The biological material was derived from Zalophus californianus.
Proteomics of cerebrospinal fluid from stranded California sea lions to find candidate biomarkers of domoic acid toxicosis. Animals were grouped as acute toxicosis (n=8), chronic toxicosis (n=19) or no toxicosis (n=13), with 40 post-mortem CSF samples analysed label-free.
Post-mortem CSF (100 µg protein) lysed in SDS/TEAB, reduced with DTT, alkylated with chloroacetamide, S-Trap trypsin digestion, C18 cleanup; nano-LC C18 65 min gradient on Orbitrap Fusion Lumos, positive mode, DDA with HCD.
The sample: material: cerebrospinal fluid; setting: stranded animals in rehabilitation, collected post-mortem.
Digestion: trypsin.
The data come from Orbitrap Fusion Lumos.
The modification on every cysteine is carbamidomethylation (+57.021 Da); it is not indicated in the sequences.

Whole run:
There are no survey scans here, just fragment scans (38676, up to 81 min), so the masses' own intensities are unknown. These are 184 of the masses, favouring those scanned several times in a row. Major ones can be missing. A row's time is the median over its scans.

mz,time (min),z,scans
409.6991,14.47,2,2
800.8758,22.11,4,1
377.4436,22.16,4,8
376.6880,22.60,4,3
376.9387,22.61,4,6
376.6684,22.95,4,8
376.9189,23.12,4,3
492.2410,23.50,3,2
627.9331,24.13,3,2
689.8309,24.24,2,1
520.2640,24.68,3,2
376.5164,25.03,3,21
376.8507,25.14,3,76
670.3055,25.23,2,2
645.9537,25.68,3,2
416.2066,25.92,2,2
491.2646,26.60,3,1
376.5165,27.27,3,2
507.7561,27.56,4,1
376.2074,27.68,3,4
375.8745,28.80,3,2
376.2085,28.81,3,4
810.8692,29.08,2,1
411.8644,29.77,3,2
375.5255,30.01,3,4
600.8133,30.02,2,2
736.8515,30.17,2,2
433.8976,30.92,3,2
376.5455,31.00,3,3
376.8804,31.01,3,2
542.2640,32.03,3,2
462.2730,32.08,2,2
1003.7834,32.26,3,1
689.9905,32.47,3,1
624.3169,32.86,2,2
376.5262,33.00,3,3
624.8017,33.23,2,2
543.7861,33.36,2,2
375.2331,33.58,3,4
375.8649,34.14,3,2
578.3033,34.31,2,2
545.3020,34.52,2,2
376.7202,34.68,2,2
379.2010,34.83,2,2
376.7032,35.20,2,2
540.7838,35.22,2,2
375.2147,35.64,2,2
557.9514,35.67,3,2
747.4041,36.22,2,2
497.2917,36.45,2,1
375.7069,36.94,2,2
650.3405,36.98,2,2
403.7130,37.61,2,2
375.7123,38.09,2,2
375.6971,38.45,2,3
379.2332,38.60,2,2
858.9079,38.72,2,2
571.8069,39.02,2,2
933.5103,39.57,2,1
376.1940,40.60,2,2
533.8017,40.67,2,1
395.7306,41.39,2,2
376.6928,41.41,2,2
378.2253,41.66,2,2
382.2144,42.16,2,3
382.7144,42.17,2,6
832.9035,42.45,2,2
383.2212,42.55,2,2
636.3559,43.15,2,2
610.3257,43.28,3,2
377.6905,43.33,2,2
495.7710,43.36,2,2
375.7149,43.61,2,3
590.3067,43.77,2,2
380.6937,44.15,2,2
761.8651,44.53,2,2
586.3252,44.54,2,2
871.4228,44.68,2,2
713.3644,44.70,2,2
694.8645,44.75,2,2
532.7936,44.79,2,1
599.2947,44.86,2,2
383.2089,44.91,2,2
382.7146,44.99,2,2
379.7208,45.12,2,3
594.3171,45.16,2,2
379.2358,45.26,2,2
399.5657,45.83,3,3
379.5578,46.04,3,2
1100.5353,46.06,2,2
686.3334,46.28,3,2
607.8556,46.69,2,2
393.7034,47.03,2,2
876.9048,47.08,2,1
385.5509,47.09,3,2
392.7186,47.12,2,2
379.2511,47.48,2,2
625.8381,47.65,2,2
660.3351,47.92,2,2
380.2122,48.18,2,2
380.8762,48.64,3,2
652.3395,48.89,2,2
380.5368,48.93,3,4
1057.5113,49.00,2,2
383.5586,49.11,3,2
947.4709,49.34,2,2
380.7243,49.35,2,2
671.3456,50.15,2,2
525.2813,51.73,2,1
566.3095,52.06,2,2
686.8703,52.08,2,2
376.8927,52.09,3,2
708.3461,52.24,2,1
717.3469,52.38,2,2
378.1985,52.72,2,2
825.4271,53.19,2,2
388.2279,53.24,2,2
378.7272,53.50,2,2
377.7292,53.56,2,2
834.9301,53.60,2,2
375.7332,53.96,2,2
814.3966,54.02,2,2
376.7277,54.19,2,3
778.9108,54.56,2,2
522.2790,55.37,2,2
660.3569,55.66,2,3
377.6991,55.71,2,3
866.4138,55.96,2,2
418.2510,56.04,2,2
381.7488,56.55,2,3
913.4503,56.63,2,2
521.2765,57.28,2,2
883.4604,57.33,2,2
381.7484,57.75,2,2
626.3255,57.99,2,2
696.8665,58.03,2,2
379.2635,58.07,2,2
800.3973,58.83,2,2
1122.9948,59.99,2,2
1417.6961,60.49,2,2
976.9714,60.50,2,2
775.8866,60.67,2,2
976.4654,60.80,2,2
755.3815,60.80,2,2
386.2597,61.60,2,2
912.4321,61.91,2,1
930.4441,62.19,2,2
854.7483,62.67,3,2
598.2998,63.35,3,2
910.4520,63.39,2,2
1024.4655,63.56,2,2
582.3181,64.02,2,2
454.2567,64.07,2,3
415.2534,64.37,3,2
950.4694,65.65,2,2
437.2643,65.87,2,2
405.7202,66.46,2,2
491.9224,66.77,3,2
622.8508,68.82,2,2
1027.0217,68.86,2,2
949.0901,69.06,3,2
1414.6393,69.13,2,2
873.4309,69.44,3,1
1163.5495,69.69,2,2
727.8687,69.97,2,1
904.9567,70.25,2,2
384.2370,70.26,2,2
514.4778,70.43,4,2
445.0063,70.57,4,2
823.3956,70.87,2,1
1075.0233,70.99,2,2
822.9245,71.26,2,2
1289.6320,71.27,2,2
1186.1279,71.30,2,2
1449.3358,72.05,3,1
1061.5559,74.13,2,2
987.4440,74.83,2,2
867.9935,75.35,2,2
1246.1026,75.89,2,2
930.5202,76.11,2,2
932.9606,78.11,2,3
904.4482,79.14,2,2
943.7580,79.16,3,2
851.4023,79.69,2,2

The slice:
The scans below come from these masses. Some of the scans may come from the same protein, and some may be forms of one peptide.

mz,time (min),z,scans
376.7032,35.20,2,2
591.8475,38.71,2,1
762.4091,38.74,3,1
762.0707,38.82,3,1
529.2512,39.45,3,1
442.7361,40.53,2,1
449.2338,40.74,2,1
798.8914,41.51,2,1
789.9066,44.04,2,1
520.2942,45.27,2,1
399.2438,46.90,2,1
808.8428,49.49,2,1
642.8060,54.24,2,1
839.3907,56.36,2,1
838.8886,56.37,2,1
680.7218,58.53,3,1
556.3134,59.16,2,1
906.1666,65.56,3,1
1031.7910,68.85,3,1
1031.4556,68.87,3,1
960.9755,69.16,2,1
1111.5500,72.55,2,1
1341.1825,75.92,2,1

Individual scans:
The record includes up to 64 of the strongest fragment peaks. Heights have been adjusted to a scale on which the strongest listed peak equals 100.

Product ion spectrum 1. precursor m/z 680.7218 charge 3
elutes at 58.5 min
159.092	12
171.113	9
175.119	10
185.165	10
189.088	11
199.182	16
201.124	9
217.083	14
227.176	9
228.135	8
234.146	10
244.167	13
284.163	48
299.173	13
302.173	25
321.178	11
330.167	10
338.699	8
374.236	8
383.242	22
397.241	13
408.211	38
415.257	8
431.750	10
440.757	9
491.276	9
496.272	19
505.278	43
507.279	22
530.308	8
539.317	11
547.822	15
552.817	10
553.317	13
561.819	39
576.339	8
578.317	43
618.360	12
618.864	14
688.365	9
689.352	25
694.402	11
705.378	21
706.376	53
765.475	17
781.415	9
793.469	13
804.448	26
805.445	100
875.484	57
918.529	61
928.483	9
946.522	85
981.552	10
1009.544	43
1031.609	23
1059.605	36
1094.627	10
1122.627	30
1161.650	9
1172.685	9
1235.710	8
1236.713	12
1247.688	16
Identified fragments: 234.146 is y2 +SK; 321.178 is y3 +S; 408.211 is y4 +S; 507.279 is y5 +V; 578.317 is y6 +A; 706.376 is y7 +Q; 805.445 is y8 +V; 918.529 is y9 +I; 1031.609 is y10 +L; 1247.688 is y12 +SE; 694.402 is b7; 793.469 is b8 +V; 397.241 is b8^2; 440.757 is b9^2 +S; 1009.544 is b10 +E; 505.278 is b10^2; 1122.627 is b11 +L; 561.819 is b11^2; 1235.710 is b12 +I; 618.360 is b12^2; 688.365 is y7-H2O; 689.352 is y7-NH3; 338.699 is b7-H2O^2; 431.750 is b9-H2O^2; 496.272 is b10-H2O^2; 552.817 is b11-H2O^2; 765.475 is a8; 981.552 is a10; 171.113 is AV internal; 189.088 is SE-CO internal; 199.182 is LI-CO internal; 217.083 is SE internal; 227.176 is LI internal; 228.135 is VQ internal; 284.163 is PSV internal; 299.173 is VQA internal; 330.167 is SEL internal; 618.864 is b12^2 iso1; 1236.713 is b12 iso1
Top candidate: RKPAGPSVSELIVQAVSSSK, 99%
From: a variant or close relative of Histone H1.4 (H1-4, A0A6P9FL42)

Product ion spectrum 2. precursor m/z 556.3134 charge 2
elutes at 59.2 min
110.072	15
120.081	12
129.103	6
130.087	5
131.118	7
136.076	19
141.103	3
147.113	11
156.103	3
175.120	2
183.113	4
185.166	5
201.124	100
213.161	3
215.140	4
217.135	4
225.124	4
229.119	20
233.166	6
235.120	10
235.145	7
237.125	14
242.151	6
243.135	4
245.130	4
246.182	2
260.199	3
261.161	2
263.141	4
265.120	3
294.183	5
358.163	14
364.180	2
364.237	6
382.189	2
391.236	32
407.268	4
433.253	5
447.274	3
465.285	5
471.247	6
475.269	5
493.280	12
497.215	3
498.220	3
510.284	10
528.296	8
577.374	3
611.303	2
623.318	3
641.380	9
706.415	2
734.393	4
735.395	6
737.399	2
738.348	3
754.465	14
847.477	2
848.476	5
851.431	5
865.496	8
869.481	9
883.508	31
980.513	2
Identified fragments: 147.113 is y1 +K; 294.183 is y2 +F; 391.236 is y3 +P; 528.296 is y4 +H; 641.380 is y5 +L; 754.465 is y6 +L; 883.508 is y7 +E; 229.119 is b2 +DI; 358.163 is b3 +E; 471.247 is b4 +L; 129.103 is y1-H2O; 130.087 is y1-NH3; 510.284 is y4-H2O; 865.496 is y7-H2O; 433.253 is y7-H2O^2; 201.124 is a2; 215.140 is IE-CO internal; 217.135 is PF-CO internal; 225.124 is IE-H2O internal; 235.120 is HP internal; 243.135 is IE internal; 245.130 is PF internal; 364.237 is LLH internal; 382.189 is HPF internal; 493.280 is ELLH internal; 110.072 is immonium H; 120.081 is immonium F
Top candidate: DIELLHPFK, 99%
From: Epoxide hydrolase (EPHX1, A0A6J2EJC1)

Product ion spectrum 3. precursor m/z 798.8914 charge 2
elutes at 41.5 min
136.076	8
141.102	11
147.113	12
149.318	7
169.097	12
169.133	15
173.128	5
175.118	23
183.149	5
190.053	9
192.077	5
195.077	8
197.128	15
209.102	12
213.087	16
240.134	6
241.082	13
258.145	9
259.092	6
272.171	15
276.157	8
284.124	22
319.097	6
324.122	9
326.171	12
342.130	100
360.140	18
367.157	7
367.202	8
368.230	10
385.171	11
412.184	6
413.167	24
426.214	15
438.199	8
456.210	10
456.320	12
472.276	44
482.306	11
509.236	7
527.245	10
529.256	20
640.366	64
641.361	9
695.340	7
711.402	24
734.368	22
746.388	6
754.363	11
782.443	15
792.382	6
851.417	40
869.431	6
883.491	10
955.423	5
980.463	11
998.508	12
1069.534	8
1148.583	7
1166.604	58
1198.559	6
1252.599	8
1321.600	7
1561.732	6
Identified fragments: 147.113 is y1 +K; 276.157 is y2 +E; 472.276 is y4 +PV; 640.366 is y6 +PA; 711.402 is y7 +A; 782.443 is y8 +A; 883.491 is y9 +T; 998.508 is y10 +D; 1166.604 is y12 +PA; 734.368 is y15^2 +ETA; 259.092 is b2 +[Acetyl]-SE; 360.140 is b3 +T; 258.145 is y2-H2O; 1148.583 is y12-H2O; 241.082 is b2-H2O; 342.130 is b3-H2O; 413.167 is b4-H2O; 141.102 is AP-CO internal; 169.097 is AP internal; 169.133 is PV-CO internal; 197.128 is PV internal; 240.134 is APA internal; 284.124 is PAD internal; 326.171 is PVE internal; 385.171 is PADT internal; 456.210 is PADTA internal; 527.245 is PADTAA internal
Top candidate: [Acetyl]-SETAPADTAAPAPVEK, 99%
From: a variant or close relative of Histone H1.4 (H1-4, A0A6P9FL42)

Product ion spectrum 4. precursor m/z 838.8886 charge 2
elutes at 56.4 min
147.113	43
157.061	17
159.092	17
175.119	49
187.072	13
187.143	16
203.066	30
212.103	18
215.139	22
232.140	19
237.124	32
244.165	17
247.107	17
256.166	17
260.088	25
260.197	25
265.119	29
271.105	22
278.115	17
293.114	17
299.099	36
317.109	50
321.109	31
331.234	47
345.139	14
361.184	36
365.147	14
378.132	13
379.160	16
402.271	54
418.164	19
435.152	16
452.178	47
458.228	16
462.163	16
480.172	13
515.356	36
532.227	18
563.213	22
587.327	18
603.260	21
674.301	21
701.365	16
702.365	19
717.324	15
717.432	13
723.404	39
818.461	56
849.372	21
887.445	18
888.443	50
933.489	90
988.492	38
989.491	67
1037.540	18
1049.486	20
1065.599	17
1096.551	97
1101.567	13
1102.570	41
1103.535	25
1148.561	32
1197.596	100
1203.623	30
Identified fragments: 147.113 is y1 +K; 260.197 is y2 +L; 331.234 is y3 +A; 402.271 is y4 +A; 515.356 is y5 +L; 818.461 is y8 +TSD; 933.489 is y9 +D; 1096.551 is y10 +Y; 1197.596 is y11 +T; 203.066 is b2 +SD; 260.088 is b3 +G; 317.109 is b4 +G; 480.172 is b5 +Y; 299.099 is b4-H2O; 462.163 is b5-H2O; 563.213 is b6-H2O; 452.178 is a5; 256.166 is LAA internal; 278.115 is GGY internal; 379.160 is GGYT internal
Top candidate: SDGGYTYDTSDLAALK, 99%
From: Arginine--tRNA ligase, cytoplasmic (RARS1, A0A6J2DX77)

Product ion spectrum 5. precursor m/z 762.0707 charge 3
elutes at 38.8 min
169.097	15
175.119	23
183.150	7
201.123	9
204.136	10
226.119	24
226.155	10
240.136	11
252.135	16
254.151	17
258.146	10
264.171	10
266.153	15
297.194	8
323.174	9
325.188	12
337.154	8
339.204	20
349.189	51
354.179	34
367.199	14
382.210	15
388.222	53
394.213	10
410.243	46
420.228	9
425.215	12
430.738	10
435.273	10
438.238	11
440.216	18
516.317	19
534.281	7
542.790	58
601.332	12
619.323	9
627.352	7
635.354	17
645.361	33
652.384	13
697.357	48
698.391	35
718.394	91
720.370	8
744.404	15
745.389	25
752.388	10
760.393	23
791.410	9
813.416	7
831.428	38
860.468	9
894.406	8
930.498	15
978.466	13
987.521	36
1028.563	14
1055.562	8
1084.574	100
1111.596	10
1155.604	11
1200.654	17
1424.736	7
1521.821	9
Identified fragments: 204.136 is y2 +GK; 388.222 is y4 +PS; 516.317 is y5 +K; 645.361 is y6 +E; 760.393 is y7 +D; 831.428 is y8 +A; 930.498 is y9 +V; 987.521 is y10 +G; 1084.574 is y11 +P; 542.790 is y11^2; 1155.604 is y12 +A; 1424.736 is y15 +PAT; 1521.821 is y16 +P; 169.097 is b2 +AP; 410.243 is b4 +LQ; 635.354 is b6 +PQ; 860.468 is b8 +QP; 1028.563 is b10 +PA; 1200.654 is b12 +TA; 627.352 is y6-H2O; 813.416 is y8-H2O; 534.281 is y11-NH3^2; 752.388 is y16-H2O^2; 264.171 is b3-H2O; 1111.596 is b11-H2O; 226.119 is QP internal; 226.155 is KP internal; 240.136 is EK-H2O internal; 254.151 is PGV internal; 258.146 is EK internal; 266.153 is PPA internal; 323.174 is QPP internal; 325.188 is APGV internal; 339.204 is PLQ internal; 354.179 is QPQ internal; 367.199 is PPAT internal; 394.213 is QPPA internal; 438.238 is PPATA internal; 440.216 is PGVAD internal; 619.323 is PQQPPA internal
Top candidate: APLQPQQPPATAPGVADEKPSGK, 99%
From: 26S proteasome non-ATPase regulatory subunit 2 (PSMD2, A0A6J2CJ90)

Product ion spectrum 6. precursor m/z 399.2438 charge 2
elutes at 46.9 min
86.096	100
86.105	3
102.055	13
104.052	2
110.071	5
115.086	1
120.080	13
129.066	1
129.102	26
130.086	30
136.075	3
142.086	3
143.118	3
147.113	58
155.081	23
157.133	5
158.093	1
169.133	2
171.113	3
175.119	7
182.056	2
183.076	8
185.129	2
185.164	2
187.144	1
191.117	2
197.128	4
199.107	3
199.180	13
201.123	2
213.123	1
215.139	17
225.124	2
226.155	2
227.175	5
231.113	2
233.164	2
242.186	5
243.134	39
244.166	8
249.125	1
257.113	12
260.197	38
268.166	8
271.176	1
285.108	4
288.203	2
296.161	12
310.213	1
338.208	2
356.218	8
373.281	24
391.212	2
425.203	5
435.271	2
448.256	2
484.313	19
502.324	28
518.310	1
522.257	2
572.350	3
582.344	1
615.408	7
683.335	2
Identified fragments: 147.113 is y1 +K; 260.197 is y2 +L; 373.281 is y3 +I; 502.324 is y4 +E; 225.124 is b2 +[Gln->pyro-Glu]-QL; 296.161 is b3 +A; 425.203 is b4 +E; 129.102 is y1-H2O; 130.086 is y1-NH3; 242.186 is y2-H2O; 484.313 is y4-H2O; 197.128 is a2; 268.166 is a3; 157.133 is LA-CO internal; 185.129 is LA internal; 199.180 is IL-CO internal; 215.139 is EI-CO internal; 227.175 is IL internal; 243.134 is EI internal; 338.208 is EIL-H2O internal; 356.218 is EIL internal; 86.096 is immonium L/I; 102.055 is immonium E
Top candidate: [Gln->pyro-Glu]-QLAEILK, 45%; else [Gln->pyro-Glu]-QLAIELK, 15%; else [Gln->pyro-Glu]-QLALELK, 15%; else something else, 25%

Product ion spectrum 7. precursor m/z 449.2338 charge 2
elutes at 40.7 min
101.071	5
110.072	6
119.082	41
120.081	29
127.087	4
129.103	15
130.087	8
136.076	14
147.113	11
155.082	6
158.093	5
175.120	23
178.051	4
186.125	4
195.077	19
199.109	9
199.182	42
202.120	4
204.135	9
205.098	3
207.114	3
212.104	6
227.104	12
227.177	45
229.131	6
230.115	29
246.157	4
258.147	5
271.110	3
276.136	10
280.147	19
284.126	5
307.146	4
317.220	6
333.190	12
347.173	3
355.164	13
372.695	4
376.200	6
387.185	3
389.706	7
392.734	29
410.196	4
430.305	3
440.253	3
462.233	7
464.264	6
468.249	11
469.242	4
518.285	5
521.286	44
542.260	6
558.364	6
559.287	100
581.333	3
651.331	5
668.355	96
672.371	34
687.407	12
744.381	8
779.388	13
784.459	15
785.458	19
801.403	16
Identified fragments: 175.120 is y1 +R; 246.157 is y2 +A; 464.264 is y4 +AF; 521.286 is y5 +G; 668.355 is y6 +F; 230.115 is b2 +TQ; 158.093 is y1-NH3; 229.131 is y2-NH3; 376.200 is y3-NH3; 651.331 is y6-NH3; 779.388 is y7-NH3; 212.104 is b2-H2O; 202.120 is a2; 276.136 is FGA internal; 347.173 is GAFA internal; 101.071 is immonium Q; 120.081 is immonium F
Top candidate: TQFGAFAR, 99%
From: Cartilage acidic protein 1 isoform X1 (CRTAC1, A0A6P9F2R5)
Probably co-isolated: ILIPEGTR [z=2] - 227.177 is b2; 333.190 is y3; 462.233 is y4; 559.287 is y5; 672.371 is y6; 785.458 is y7

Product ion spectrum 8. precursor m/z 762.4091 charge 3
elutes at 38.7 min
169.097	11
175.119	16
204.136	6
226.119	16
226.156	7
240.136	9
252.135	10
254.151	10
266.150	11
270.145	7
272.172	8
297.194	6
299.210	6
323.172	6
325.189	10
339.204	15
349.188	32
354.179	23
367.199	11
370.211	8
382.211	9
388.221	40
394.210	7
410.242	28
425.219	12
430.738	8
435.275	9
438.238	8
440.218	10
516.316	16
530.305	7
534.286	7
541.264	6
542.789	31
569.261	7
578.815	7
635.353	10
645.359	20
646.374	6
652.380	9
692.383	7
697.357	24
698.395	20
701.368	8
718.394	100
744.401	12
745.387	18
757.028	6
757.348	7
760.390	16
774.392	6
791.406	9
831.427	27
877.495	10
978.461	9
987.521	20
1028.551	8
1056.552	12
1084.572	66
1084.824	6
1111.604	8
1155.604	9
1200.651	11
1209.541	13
Identified fragments: 204.136 is y2 +GK; 388.221 is y4 +PS; 516.316 is y5 +K; 645.359 is y6 +E; 760.390 is y7 +D; 831.427 is y8 +A; 987.521 is y10 +GV; 1084.572 is y11 +P; 542.789 is y11^2; 1155.604 is y12 +A; 169.097 is b2 +AP; 410.242 is b4 +LQ; 635.353 is b6 +PQ; 1028.551 is b10; 1200.651 is b12 +TA; 370.211 is y4-H2O; 1111.604 is b11-H2O; 226.119 is APG internal; 252.135 is PAT-H2O internal; 254.151 is PGV internal; 266.150 is PPA internal; 270.145 is PAT internal; 323.172 is QPP internal; 325.189 is APGV internal; 339.204 is PLQ internal; 354.179 is QPQ internal; 367.199 is PPAT internal; 394.210 is QPPA internal; 438.238 is PPATA internal; 440.218 is PGVAD internal; 569.261 is PGVADE internal
Top candidate: APLQPQQPPATAPGVADEKPSGK at M+1, 99%
From: 26S proteasome non-ATPase regulatory subunit 2 (PSMD2, A0A6J2CJ90)

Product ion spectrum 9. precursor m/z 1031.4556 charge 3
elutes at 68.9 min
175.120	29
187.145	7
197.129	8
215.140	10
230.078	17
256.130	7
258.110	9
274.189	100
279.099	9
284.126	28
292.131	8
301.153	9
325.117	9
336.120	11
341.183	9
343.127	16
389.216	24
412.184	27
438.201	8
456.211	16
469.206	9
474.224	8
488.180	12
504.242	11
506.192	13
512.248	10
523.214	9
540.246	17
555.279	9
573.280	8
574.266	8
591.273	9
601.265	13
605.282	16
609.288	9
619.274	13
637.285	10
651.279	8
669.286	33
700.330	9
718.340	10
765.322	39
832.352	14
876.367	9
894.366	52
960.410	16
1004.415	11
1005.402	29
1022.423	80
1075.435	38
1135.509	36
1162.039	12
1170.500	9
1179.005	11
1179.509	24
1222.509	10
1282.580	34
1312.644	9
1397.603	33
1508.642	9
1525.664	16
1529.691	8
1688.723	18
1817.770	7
Identified fragments: 175.120 is y1 +R; 274.189 is y2 +V; 389.216 is y3 +D; 504.242 is y4 +D; 765.322 is y6 +CT; 894.366 is y7 +E; 1022.423 is y8 +Q; 1135.509 is y9 +I; 1282.580 is y10 +F; 1397.603 is y11 +D; 1525.664 is y12 +Q; 1688.723 is y13 +Y; 1817.770 is y14 +E; 1179.005 is y20^2; 279.099 is b2 +YD; 336.120 is b3 +G; 637.285 is b6 +STI; 1004.415 is y8-H2O; 1005.402 is y8-NH3; 1508.642 is y12-NH3; 1170.500 is y20-NH3^2; 506.192 is b5-H2O; 619.274 is b6-H2O; 718.340 is b7-H2O; 609.288 is a6; 187.145 is TI-CO internal; 197.129 is VP internal; 215.140 is TI internal; 258.110 is EQ internal; 284.126 is PGE internal; 292.131 is YQ internal; 412.184 is PGEQ internal; 469.206 is PGEQG internal; 540.246 is PGEQGA internal; 1179.509 is y20^2 iso1
Top candidate: YDGSTIVPGEQGAEYQDFIQECTDDVR, 99%
From: Coactosin-like protein (COTL1, A0A6J2F2G6)

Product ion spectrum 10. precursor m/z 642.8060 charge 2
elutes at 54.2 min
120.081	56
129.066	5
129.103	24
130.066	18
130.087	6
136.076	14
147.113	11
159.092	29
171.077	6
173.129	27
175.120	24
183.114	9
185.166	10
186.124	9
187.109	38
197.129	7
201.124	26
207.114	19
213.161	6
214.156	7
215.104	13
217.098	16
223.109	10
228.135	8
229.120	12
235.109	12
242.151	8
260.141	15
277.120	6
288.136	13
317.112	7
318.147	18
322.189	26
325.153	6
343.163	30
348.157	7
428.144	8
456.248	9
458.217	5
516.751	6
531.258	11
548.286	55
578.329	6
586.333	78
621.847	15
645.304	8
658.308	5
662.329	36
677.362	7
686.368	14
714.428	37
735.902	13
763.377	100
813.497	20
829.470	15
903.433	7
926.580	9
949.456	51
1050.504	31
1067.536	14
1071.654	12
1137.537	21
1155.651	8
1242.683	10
Identified fragments: 175.120 is y1 +R; 322.189 is y2 +F; 548.286 is y4 +PE; 662.329 is y5 +N; 763.377 is y6 +T; 949.456 is y7 +W; 1050.504 is y8 +T; 1137.537 is y9 +S; 235.109 is b2 +FS; 531.258 is y4-NH3; 645.304 is y5-NH3; 516.751 is y8-H2O^2; 217.098 is b2-H2O; 318.147 is b3-H2O; 207.114 is a2; 260.141 is TW-CO internal; 277.120 is EF internal; 288.136 is TW internal; 120.081 is immonium F; 159.092 is immonium W
Top candidate: FSTWTNPEFR, 99%
From: Epoxide hydrolase (EPHX1, A0A6J2EJC1)

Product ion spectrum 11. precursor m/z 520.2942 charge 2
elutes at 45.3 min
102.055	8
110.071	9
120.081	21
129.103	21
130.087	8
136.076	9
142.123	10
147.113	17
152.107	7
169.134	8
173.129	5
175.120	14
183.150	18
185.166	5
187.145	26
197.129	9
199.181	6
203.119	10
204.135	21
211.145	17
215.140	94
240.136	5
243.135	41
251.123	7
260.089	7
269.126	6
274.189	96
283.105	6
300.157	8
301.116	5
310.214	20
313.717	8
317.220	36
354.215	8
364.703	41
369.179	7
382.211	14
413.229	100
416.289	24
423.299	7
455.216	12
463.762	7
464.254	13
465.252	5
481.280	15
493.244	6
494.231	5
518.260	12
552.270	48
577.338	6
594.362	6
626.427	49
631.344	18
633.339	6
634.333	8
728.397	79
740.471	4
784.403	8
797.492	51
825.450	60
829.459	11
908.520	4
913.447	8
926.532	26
Identified fragments: 175.120 is y1 +R; 274.189 is y2 +V; 518.260 is y4 +ED; 631.344 is y5 +L; 728.397 is y6 +P; 364.703 is y6^2; 825.450 is y7 +P; 413.229 is y7^2; 215.140 is b2 +LT; 251.123 is y4-NH3^2; 197.129 is b2-H2O; 187.145 is a2; 183.150 is PL-CO internal; 211.145 is PL internal; 455.216 is PLED internal; 552.270 is PPLED internal; 102.055 is immonium E
Top candidate: LTPPLEDVR, 99%
From: Epoxide hydrolase (EPHX1, A0A6J2EJC1)
Probably co-isolated: LEGNPIVLGK [z=2] - 147.113 is y1; 204.135 is y2; 243.135 is b2; 300.157 is b3; 317.220 is y3; 416.289 is y4; 626.427 is y6; 740.471 is y7; 797.492 is y8; 926.532 is y9

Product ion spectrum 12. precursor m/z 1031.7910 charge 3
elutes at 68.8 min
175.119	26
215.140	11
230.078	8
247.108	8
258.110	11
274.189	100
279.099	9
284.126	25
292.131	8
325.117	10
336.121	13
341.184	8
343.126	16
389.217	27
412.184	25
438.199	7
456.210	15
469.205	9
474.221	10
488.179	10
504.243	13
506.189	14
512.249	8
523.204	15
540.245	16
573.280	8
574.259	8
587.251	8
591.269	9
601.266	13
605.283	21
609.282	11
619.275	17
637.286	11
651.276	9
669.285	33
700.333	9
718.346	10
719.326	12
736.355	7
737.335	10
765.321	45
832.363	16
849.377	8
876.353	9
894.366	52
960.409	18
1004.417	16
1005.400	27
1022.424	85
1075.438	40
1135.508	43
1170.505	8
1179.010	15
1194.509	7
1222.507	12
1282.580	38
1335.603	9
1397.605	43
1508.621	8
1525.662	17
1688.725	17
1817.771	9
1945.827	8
Identified fragments: 175.119 is y1 +R; 274.189 is y2 +V; 389.217 is y3 +D; 504.243 is y4 +D; 765.321 is y6 +CT; 894.366 is y7 +E; 1022.424 is y8 +Q; 1135.508 is y9 +I; 1282.580 is y10 +F; 1397.605 is y11 +D; 1525.662 is y12 +Q; 1688.725 is y13 +Y; 1817.771 is y14 +E; 1945.827 is y16 +GA; 1179.010 is y20^2; 1335.603 is y23^2 +TIV; 279.099 is b2 +YD; 336.121 is b3 +G; 637.286 is b6 +STI; 736.355 is b7 +V; 876.353 is y7-H2O; 1004.417 is y8-H2O; 1005.400 is y8-NH3; 1170.505 is y20-NH3^2; 506.189 is b5-H2O; 619.275 is b6-H2O; 718.346 is b7-H2O; 215.140 is TI internal; 258.110 is EQ internal; 284.126 is PGE internal; 292.131 is YQ internal; 412.184 is PGEQ internal; 469.205 is PGEQG internal; 540.245 is PGEQGA internal
Top candidate: YDGSTIVPGEQGAEYQDFIQECTDDVR at M+1, 99%
From: Coactosin-like protein (COTL1, A0A6J2F2G6)

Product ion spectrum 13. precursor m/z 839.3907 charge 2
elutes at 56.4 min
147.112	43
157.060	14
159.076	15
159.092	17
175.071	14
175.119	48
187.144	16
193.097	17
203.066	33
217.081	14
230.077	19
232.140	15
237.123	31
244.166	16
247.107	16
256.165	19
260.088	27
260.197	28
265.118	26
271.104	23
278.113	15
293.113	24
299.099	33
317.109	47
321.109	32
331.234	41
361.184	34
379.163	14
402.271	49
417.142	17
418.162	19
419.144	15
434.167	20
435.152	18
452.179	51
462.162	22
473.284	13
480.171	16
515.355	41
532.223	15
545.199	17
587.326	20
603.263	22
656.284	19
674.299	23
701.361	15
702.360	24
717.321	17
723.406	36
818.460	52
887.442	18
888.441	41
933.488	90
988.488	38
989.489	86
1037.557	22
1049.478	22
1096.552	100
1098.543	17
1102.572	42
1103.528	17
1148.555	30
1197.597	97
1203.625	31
Identified fragments: 147.112 is y1 +K; 260.197 is y2 +L; 331.234 is y3 +A; 402.271 is y4 +A; 515.355 is y5 +L; 818.460 is y8 +TSD; 933.488 is y9 +D; 1096.552 is y10 +Y; 1197.597 is y11 +T; 203.066 is b2 +SD; 260.088 is b3 +G; 317.109 is b4 +G; 480.171 is b5 +Y; 299.099 is b4-H2O; 462.162 is b5-H2O; 175.071 is a2; 452.179 is a5; 230.077 is DGG internal; 256.165 is LAA internal; 278.113 is GGY internal; 379.163 is GGYT internal; 419.144 is DTSD internal
Top candidate: SDGGYTYDTSDLAALK at M+1, 99%
From: Arginine--tRNA ligase, cytoplasmic (RARS1, A0A6J2DX77)

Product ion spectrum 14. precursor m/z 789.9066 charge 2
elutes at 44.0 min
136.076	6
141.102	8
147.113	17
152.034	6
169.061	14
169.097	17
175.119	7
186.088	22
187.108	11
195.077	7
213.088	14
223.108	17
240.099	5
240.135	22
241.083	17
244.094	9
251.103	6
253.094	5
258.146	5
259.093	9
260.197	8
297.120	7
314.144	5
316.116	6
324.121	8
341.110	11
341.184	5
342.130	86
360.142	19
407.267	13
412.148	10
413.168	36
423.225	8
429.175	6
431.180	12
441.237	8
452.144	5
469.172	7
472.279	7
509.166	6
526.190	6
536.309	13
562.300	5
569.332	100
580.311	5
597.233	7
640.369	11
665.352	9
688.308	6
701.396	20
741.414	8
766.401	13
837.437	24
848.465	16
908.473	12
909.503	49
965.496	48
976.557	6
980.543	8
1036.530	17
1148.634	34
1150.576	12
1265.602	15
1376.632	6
Identified fragments: 147.113 is y1 +K; 472.279 is y4 +PVE; 569.332 is y5 +P; 640.369 is y6 +A; 741.414 is y7 +T; 909.503 is y9 +PA; 980.543 is y10 +A; 1148.634 is y12 +PA; 259.093 is b2 +[Acetyl]-SE; 360.142 is b3 +T; 431.180 is b4 +A; 258.146 is y2-H2O; 241.083 is b2-H2O; 342.130 is b3-H2O; 413.168 is b4-H2O; 141.102 is AP-CO internal; 169.097 is AP internal; 240.135 is APA internal; 341.184 is TAPA internal; 423.225 is PPVE internal
Top candidate: [Acetyl]-SETAPAAPATAPPVEK, 99%
From: a variant or close relative of Histone H1.4 (H1-4, A0A6P9FL42)
Probably co-isolated: GQQDNAGAATEEFIK [z=2] - 186.088 is b2; 260.197 is y2; 407.267 is y3; 429.175 is b4; 536.309 is y4; 665.352 is y5; 766.401 is y6; 837.437 is y7; 908.473 is y8; 965.496 is y9; 1036.530 is y10; 1150.576 is y11; 1265.602 is y12

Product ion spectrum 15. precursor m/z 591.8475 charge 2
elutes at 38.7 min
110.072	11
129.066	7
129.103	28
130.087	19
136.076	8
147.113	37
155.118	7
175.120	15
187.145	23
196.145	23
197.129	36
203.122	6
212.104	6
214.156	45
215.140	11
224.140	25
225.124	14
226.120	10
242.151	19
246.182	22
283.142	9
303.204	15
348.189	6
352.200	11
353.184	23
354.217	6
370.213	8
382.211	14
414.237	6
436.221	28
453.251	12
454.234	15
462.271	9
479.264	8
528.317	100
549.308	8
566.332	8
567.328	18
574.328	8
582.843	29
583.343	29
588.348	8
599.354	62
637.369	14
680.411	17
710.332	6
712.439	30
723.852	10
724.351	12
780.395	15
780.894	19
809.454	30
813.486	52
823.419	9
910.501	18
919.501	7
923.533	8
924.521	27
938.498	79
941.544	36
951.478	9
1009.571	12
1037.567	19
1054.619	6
Identified fragments: 147.113 is y1 +K; 246.182 is y2 +V; 303.204 is y3 +G; 528.317 is y5 +PQ; 599.354 is y6 +A; 712.439 is y7 +L; 813.486 is y8 +T; 941.544 is y9 +Q; 242.151 is b2 +QL; 370.213 is b3 +Q; 129.103 is y1-H2O; 130.087 is y1-NH3; 414.237 is y4-NH3; 923.533 is y9-H2O; 924.521 is y9-NH3; 462.271 is y9-H2O^2; 224.140 is b2-H2O; 225.124 is b2-NH3; 352.200 is b3-H2O; 353.184 is b3-NH3; 453.251 is b4-H2O; 454.234 is b4-NH3; 566.332 is b5-H2O; 637.369 is b6-H2O; 919.501 is b9-H2O; 214.156 is a2; 582.843 is parent-H2O^2; 187.145 is TL-CO internal; 197.129 is TL-H2O internal; 215.140 is TL internal; 226.120 is PQ internal; 283.142 is PQG internal; 382.211 is PQGV internal; 583.343 is parent-H2O^2 iso1
Top candidate: QLQTLAPQGVK, 99%
From: 5'-3' exonuclease PLD3 (PLD3, A0A6J2EX14)
Probably co-isolated: RLPEAIEEVK [z=2] - 567.328 is b5; 680.411 is b6; 809.454 is b7; 938.498 is b8; 1037.567 is b9

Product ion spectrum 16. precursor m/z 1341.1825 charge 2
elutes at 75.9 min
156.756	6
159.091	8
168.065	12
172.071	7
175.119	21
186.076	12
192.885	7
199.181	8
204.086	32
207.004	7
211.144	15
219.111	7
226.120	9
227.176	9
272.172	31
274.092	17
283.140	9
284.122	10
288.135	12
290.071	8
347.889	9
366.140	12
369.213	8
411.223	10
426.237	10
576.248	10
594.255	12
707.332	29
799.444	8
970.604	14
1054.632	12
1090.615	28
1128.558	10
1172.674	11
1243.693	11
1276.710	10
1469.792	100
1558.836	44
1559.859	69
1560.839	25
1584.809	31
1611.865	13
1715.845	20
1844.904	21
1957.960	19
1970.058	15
Identified fragments: 175.119 is y1 +R; 970.604 is y9; 1172.674 is y11 +SD; 1243.693 is y12 +A; 1469.792 is y14 +PE; 1584.809 is y15 +D; 1715.845 is y16 +M; 1844.904 is y17 +E; 1957.960 is y18 +I; 172.071 is b2 +GN; 594.255 is b7-NH3; 707.332 is b8-NH3; 284.122 is PDA internal
Top candidate: GNVGPDALIEMDPEASDLSQGILALR, 90%
From: Cartilage acidic protein 1 isoform X1 (CRTAC1, A0A6P9F2R5)

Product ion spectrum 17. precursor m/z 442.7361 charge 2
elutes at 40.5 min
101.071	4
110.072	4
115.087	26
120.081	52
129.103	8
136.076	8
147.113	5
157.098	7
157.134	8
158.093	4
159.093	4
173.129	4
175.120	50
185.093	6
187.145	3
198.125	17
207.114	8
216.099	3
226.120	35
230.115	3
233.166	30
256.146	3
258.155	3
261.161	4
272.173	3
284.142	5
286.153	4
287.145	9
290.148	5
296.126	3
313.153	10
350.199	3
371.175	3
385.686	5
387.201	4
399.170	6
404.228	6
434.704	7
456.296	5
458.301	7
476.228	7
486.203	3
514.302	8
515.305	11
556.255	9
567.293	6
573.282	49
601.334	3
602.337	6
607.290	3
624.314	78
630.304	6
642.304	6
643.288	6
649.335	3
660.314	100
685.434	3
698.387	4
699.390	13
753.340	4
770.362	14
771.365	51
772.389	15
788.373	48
Identified fragments: 175.120 is y1 +R; 404.228 is y3 +TQ; 567.293 is y4 +Y; 624.314 is y5 +G; 261.161 is b2 +LF; 158.093 is y1-NH3; 286.153 is y2-NH3; 387.201 is y3-NH3; 607.290 is y5-NH3; 233.166 is a2; 101.071 is immonium Q; 120.081 is immonium F; 136.076 is immonium Y
Top candidate: LFGYTQR, 99%
From: Epoxide hydrolase (EPHX1, A0A6J2EJC1)

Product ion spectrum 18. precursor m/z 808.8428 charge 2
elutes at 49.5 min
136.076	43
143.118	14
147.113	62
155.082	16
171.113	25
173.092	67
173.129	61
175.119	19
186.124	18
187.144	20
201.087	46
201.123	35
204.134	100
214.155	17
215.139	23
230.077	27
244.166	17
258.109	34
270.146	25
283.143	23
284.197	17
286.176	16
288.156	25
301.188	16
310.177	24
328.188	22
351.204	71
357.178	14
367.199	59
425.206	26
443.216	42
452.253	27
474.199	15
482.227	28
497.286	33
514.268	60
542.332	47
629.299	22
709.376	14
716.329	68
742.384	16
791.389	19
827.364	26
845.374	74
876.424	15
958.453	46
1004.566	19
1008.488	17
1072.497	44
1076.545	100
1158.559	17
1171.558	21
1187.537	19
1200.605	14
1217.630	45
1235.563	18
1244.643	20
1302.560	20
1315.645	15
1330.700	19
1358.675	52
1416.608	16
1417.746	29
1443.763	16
Identified fragments: 147.113 is y1 +K; 204.134 is y2 +G; 351.204 is y3 +F; 514.268 is y4 +Y; 629.299 is y5 +D; 716.329 is y6 +S; 845.374 is y7 +E; 958.453 is y8 +L; 1072.497 is y9 +N; 1187.537 is y10 +D; 1302.560 is y11 +D; 1416.608 is y12 +N; 201.087 is b2 +AE; 186.124 is y2-H2O; 827.364 is y7-H2O; 173.092 is a2; 357.178 is NLE internal; 136.076 is immonium Y
Top candidate: AENDDNLESDYFGK, 99%
From: Interleukin-18 (IL18, A0A6J2BPU6)

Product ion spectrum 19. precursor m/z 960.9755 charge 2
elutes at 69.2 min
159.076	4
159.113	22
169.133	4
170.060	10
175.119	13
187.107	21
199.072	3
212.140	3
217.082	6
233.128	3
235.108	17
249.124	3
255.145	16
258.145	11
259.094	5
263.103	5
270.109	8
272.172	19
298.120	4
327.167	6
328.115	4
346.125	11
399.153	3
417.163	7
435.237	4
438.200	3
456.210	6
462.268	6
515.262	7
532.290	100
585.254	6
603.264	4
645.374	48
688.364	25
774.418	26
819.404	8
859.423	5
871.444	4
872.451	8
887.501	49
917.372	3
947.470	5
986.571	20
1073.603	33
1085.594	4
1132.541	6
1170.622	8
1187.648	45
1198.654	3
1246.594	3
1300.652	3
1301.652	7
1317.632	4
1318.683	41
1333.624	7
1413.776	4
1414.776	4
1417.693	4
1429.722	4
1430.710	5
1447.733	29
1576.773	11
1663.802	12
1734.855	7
Identified fragments: 175.119 is y1 +R; 272.172 is y2 +P; 435.237 is y3 +Y; 532.290 is y4 +P; 645.374 is y5 +I; 774.418 is y6 +E; 887.501 is y7 +L; 986.571 is y8 +V; 1073.603 is y9 +S; 1187.648 is y10 +N; 1318.683 is y11 +M; 1447.733 is y12 +E; 1576.773 is y13 +E; 1663.802 is y14 +S; 1734.855 is y15 +A; 187.107 is b2 +SV; 258.145 is b3 +A; 603.264 is b6 +SEE; 255.145 is y2-NH3; 515.262 is y4-NH3; 1170.622 is y10-NH3; 1301.652 is y11-NH3; 1429.722 is y12-H2O; 1430.710 is y12-NH3; 327.167 is b4-H2O; 456.210 is b5-H2O; 585.254 is b6-H2O; 917.372 is b9-H2O; 159.113 is a2; 159.076 is AS internal; 199.072 is SE-H2O internal; 217.082 is SE internal; 259.094 is EE internal; 328.115 is SEE-H2O internal; 346.125 is SEE internal; 417.163 is ASEE internal
Top candidate: SVASEEMNSVLEIPYPR, 99%
From: Cartilage acidic protein 1 isoform X1 (CRTAC1, A0A6P9F2R5)

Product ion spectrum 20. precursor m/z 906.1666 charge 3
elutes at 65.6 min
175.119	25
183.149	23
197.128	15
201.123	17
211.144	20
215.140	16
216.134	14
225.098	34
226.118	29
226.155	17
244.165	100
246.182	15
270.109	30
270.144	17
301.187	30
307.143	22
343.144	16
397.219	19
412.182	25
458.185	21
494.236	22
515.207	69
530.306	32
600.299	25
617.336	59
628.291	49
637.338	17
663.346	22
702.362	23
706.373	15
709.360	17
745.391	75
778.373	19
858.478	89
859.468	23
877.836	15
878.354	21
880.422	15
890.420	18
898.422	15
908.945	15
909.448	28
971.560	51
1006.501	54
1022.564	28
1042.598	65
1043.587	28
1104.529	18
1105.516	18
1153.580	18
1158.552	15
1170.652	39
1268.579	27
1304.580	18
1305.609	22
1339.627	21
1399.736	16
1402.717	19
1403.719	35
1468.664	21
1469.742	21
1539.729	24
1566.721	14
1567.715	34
Identified fragments: 175.119 is y1 +R; 530.306 is y5; 617.336 is y6 +S; 745.391 is y7 +Q; 858.478 is y8 +L; 971.560 is y9 +L; 1042.598 is y10 +A; 1170.652 is y11 +Q; 215.140 is b2 +IT; 1022.564 is b10; 197.128 is b2-H2O; 397.219 is KPNG internal; 412.182 is PQAD internal; 494.236 is PNGPQ internal
Top candidate: ITVSKPNGPQPQADLQALLQSGAQVR, 90%
From: 5'-3' exonuclease PLD3 (PLD3, A0A6J2EX14)

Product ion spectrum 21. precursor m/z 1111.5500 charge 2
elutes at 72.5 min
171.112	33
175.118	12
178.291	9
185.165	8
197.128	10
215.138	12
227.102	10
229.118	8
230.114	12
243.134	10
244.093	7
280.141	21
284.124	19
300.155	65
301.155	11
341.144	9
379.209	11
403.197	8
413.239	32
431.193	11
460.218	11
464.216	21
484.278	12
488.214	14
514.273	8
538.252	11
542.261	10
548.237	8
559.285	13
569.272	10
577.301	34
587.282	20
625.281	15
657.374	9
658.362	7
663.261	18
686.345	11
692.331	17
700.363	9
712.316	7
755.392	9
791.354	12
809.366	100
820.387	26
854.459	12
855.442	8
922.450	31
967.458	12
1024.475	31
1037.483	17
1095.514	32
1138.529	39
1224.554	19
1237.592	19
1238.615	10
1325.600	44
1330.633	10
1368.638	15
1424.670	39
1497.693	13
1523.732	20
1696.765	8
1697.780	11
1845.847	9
Identified fragments: 538.252 is y4; 625.281 is y5 +S; 712.316 is y6 +S; 809.366 is y7 +P; 922.450 is y8 +L; 1037.483 is y9 +D; 1138.529 is y10 +T; 1237.592 is y11 +V; 1368.638 is y12 +M; 1497.693 is y13 +E; 1696.765 is y15 +AQ; 171.112 is b2 +AV; 300.155 is b3 +E; 413.239 is b4 +I; 854.459 is b8; 791.354 is y7-H2O; 488.214 is QEMV internal; 548.237 is PSSFE internal; 663.261 is PSSFED internal; 1697.780 is y15 iso1
Top candidate: AVEILAQEMVTDLPSSFEDK, 99%
From: Sterol carrier protein 2 (SCP2, A0A6J2FG43)

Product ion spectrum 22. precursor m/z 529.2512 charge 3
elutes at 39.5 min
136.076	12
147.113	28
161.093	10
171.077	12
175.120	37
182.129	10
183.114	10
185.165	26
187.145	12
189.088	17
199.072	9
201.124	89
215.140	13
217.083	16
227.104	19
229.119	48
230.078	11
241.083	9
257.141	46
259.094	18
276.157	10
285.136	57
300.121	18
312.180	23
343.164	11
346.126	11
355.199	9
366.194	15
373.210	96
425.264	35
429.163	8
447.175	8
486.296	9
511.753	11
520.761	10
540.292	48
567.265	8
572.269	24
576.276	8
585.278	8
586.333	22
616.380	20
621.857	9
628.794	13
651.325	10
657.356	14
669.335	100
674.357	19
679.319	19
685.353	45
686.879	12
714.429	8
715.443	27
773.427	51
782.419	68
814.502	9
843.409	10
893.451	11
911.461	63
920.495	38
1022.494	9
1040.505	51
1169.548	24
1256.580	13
Identified fragments: 175.120 is y1 +R; 312.180 is y2 +H; 425.264 is y3 +L; 540.292 is y4 +D; 669.335 is y5 +E; 782.419 is y6 +I; 911.461 is y7 +E; 1040.505 is y8 +E; 520.761 is y8^2; 1169.548 is y9 +E; 585.278 is y9^2; 1256.580 is y10 +S; 628.794 is y10^2; 679.319 is y11^2 +T; 229.119 is b2 +VE; 651.325 is y5-H2O; 893.451 is y7-H2O; 1022.494 is y8-H2O; 511.753 is y8-H2O^2; 576.276 is y9-H2O^2; 201.124 is a2; 161.093 is TS-CO internal; 171.077 is TS-H2O internal; 189.088 is TS internal; 199.072 is SE-H2O internal; 217.083 is SE internal; 241.083 is EE-H2O internal; 259.094 is EE internal; 346.126 is SEE internal; 447.175 is ETSE internal
Top candidate: VETSEEEIEDLHR, 99%
From: Epoxide hydrolase (EPHX1, A0A6J2EJC1)
Probably co-isolated: HFVGMLPEK [z=2] - 147.113 is y1; 276.157 is y2; 285.136 is b2; 373.210 is y3; 486.296 is y4; 572.269 is b5; 674.357 is y6; 685.353 is b6; 773.427 is y7; 920.495 is y8

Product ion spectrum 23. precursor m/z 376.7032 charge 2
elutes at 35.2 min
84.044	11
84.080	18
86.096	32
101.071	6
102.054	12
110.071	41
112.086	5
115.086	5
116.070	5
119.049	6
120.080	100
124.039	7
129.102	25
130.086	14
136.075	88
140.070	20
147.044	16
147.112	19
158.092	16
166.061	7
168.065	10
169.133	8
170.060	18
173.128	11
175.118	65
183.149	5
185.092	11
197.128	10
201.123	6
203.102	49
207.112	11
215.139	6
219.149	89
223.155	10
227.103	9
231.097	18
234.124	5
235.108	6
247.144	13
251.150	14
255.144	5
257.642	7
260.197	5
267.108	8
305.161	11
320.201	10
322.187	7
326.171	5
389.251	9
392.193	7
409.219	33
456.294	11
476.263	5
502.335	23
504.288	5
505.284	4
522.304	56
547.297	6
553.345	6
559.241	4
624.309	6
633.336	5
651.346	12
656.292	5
Identified fragments: none
Top candidate: unassigned

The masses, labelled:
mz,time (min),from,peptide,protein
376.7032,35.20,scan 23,unlabelled,-
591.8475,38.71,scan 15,QLQTLAPQGVK,PLD3
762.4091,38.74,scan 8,APLQPQQPPATAPGVADEKPSGK at M+1,PSMD2
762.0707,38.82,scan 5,APLQPQQPPATAPGVADEKPSGK,PSMD2
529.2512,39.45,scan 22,VETSEEEIEDLHR,EPHX1
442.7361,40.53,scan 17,LFGYTQR,EPHX1
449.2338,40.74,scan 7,TQFGAFAR,CRTAC1
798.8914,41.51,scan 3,[Acetyl]-SETAPADTAAPAPVEK,a variant or close relative of H1-4
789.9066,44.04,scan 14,[Acetyl]-SETAPAAPATAPPVEK,a variant or close relative of H1-4
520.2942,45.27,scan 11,LTPPLEDVR,EPHX1
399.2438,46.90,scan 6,[Gln->pyro-Glu]-QLAEILK (only a guess),-
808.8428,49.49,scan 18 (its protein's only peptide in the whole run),AENDDNLESDYFGK,IL18 (rests on one peptide)
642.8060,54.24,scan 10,FSTWTNPEFR,EPHX1
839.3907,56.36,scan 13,SDGGYTYDTSDLAALK at M+1,RARS1
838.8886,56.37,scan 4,SDGGYTYDTSDLAALK,RARS1
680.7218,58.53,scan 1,RKPAGPSVSELIVQAVSSSK,a variant or close relative of H1-4
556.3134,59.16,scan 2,DIELLHPFK,EPHX1
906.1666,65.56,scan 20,ITVSKPNGPQPQADLQALLQSGAQVR,PLD3
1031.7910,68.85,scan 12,YDGSTIVPGEQGAEYQDFIQECTDDVR at M+1,COTL1
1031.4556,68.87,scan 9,YDGSTIVPGEQGAEYQDFIQECTDDVR,COTL1
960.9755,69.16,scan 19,SVASEEMNSVLEIPYPR,CRTAC1
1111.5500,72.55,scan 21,AVEILAQEMVTDLPSSFEDK,SCP2
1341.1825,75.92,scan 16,GNVGPDALIEMDPEASDLSQGILALR,CRTAC1

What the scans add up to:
- Scans 1, 3 and 14: 3 peptides of Histone H1.4 (H1-4, A0A6P9FL42) or of its close relatives.
- Scans 2, 10, 11, 17 and 22: 5 peptides of Epoxide hydrolase (EPHX1, A0A6J2EJC1). These scans cover residues 53-65, 72-80, 270-285 and 328-337 of its 454 residues.
- Scans 7, 16 and 19: 3 peptides of Cartilage acidic protein 1 isoform X1 (CRTAC1, A0A6P9F2R5). These scans cover residues 201-226, 452-459 and 516-532 of its 701 residues.
- Scans 15 and 20: 2 peptides of 5'-3' exonuclease PLD3 (PLD3, A0A6J2EX14). These scans cover residues 150-160 and 163-188 of its 490 residues.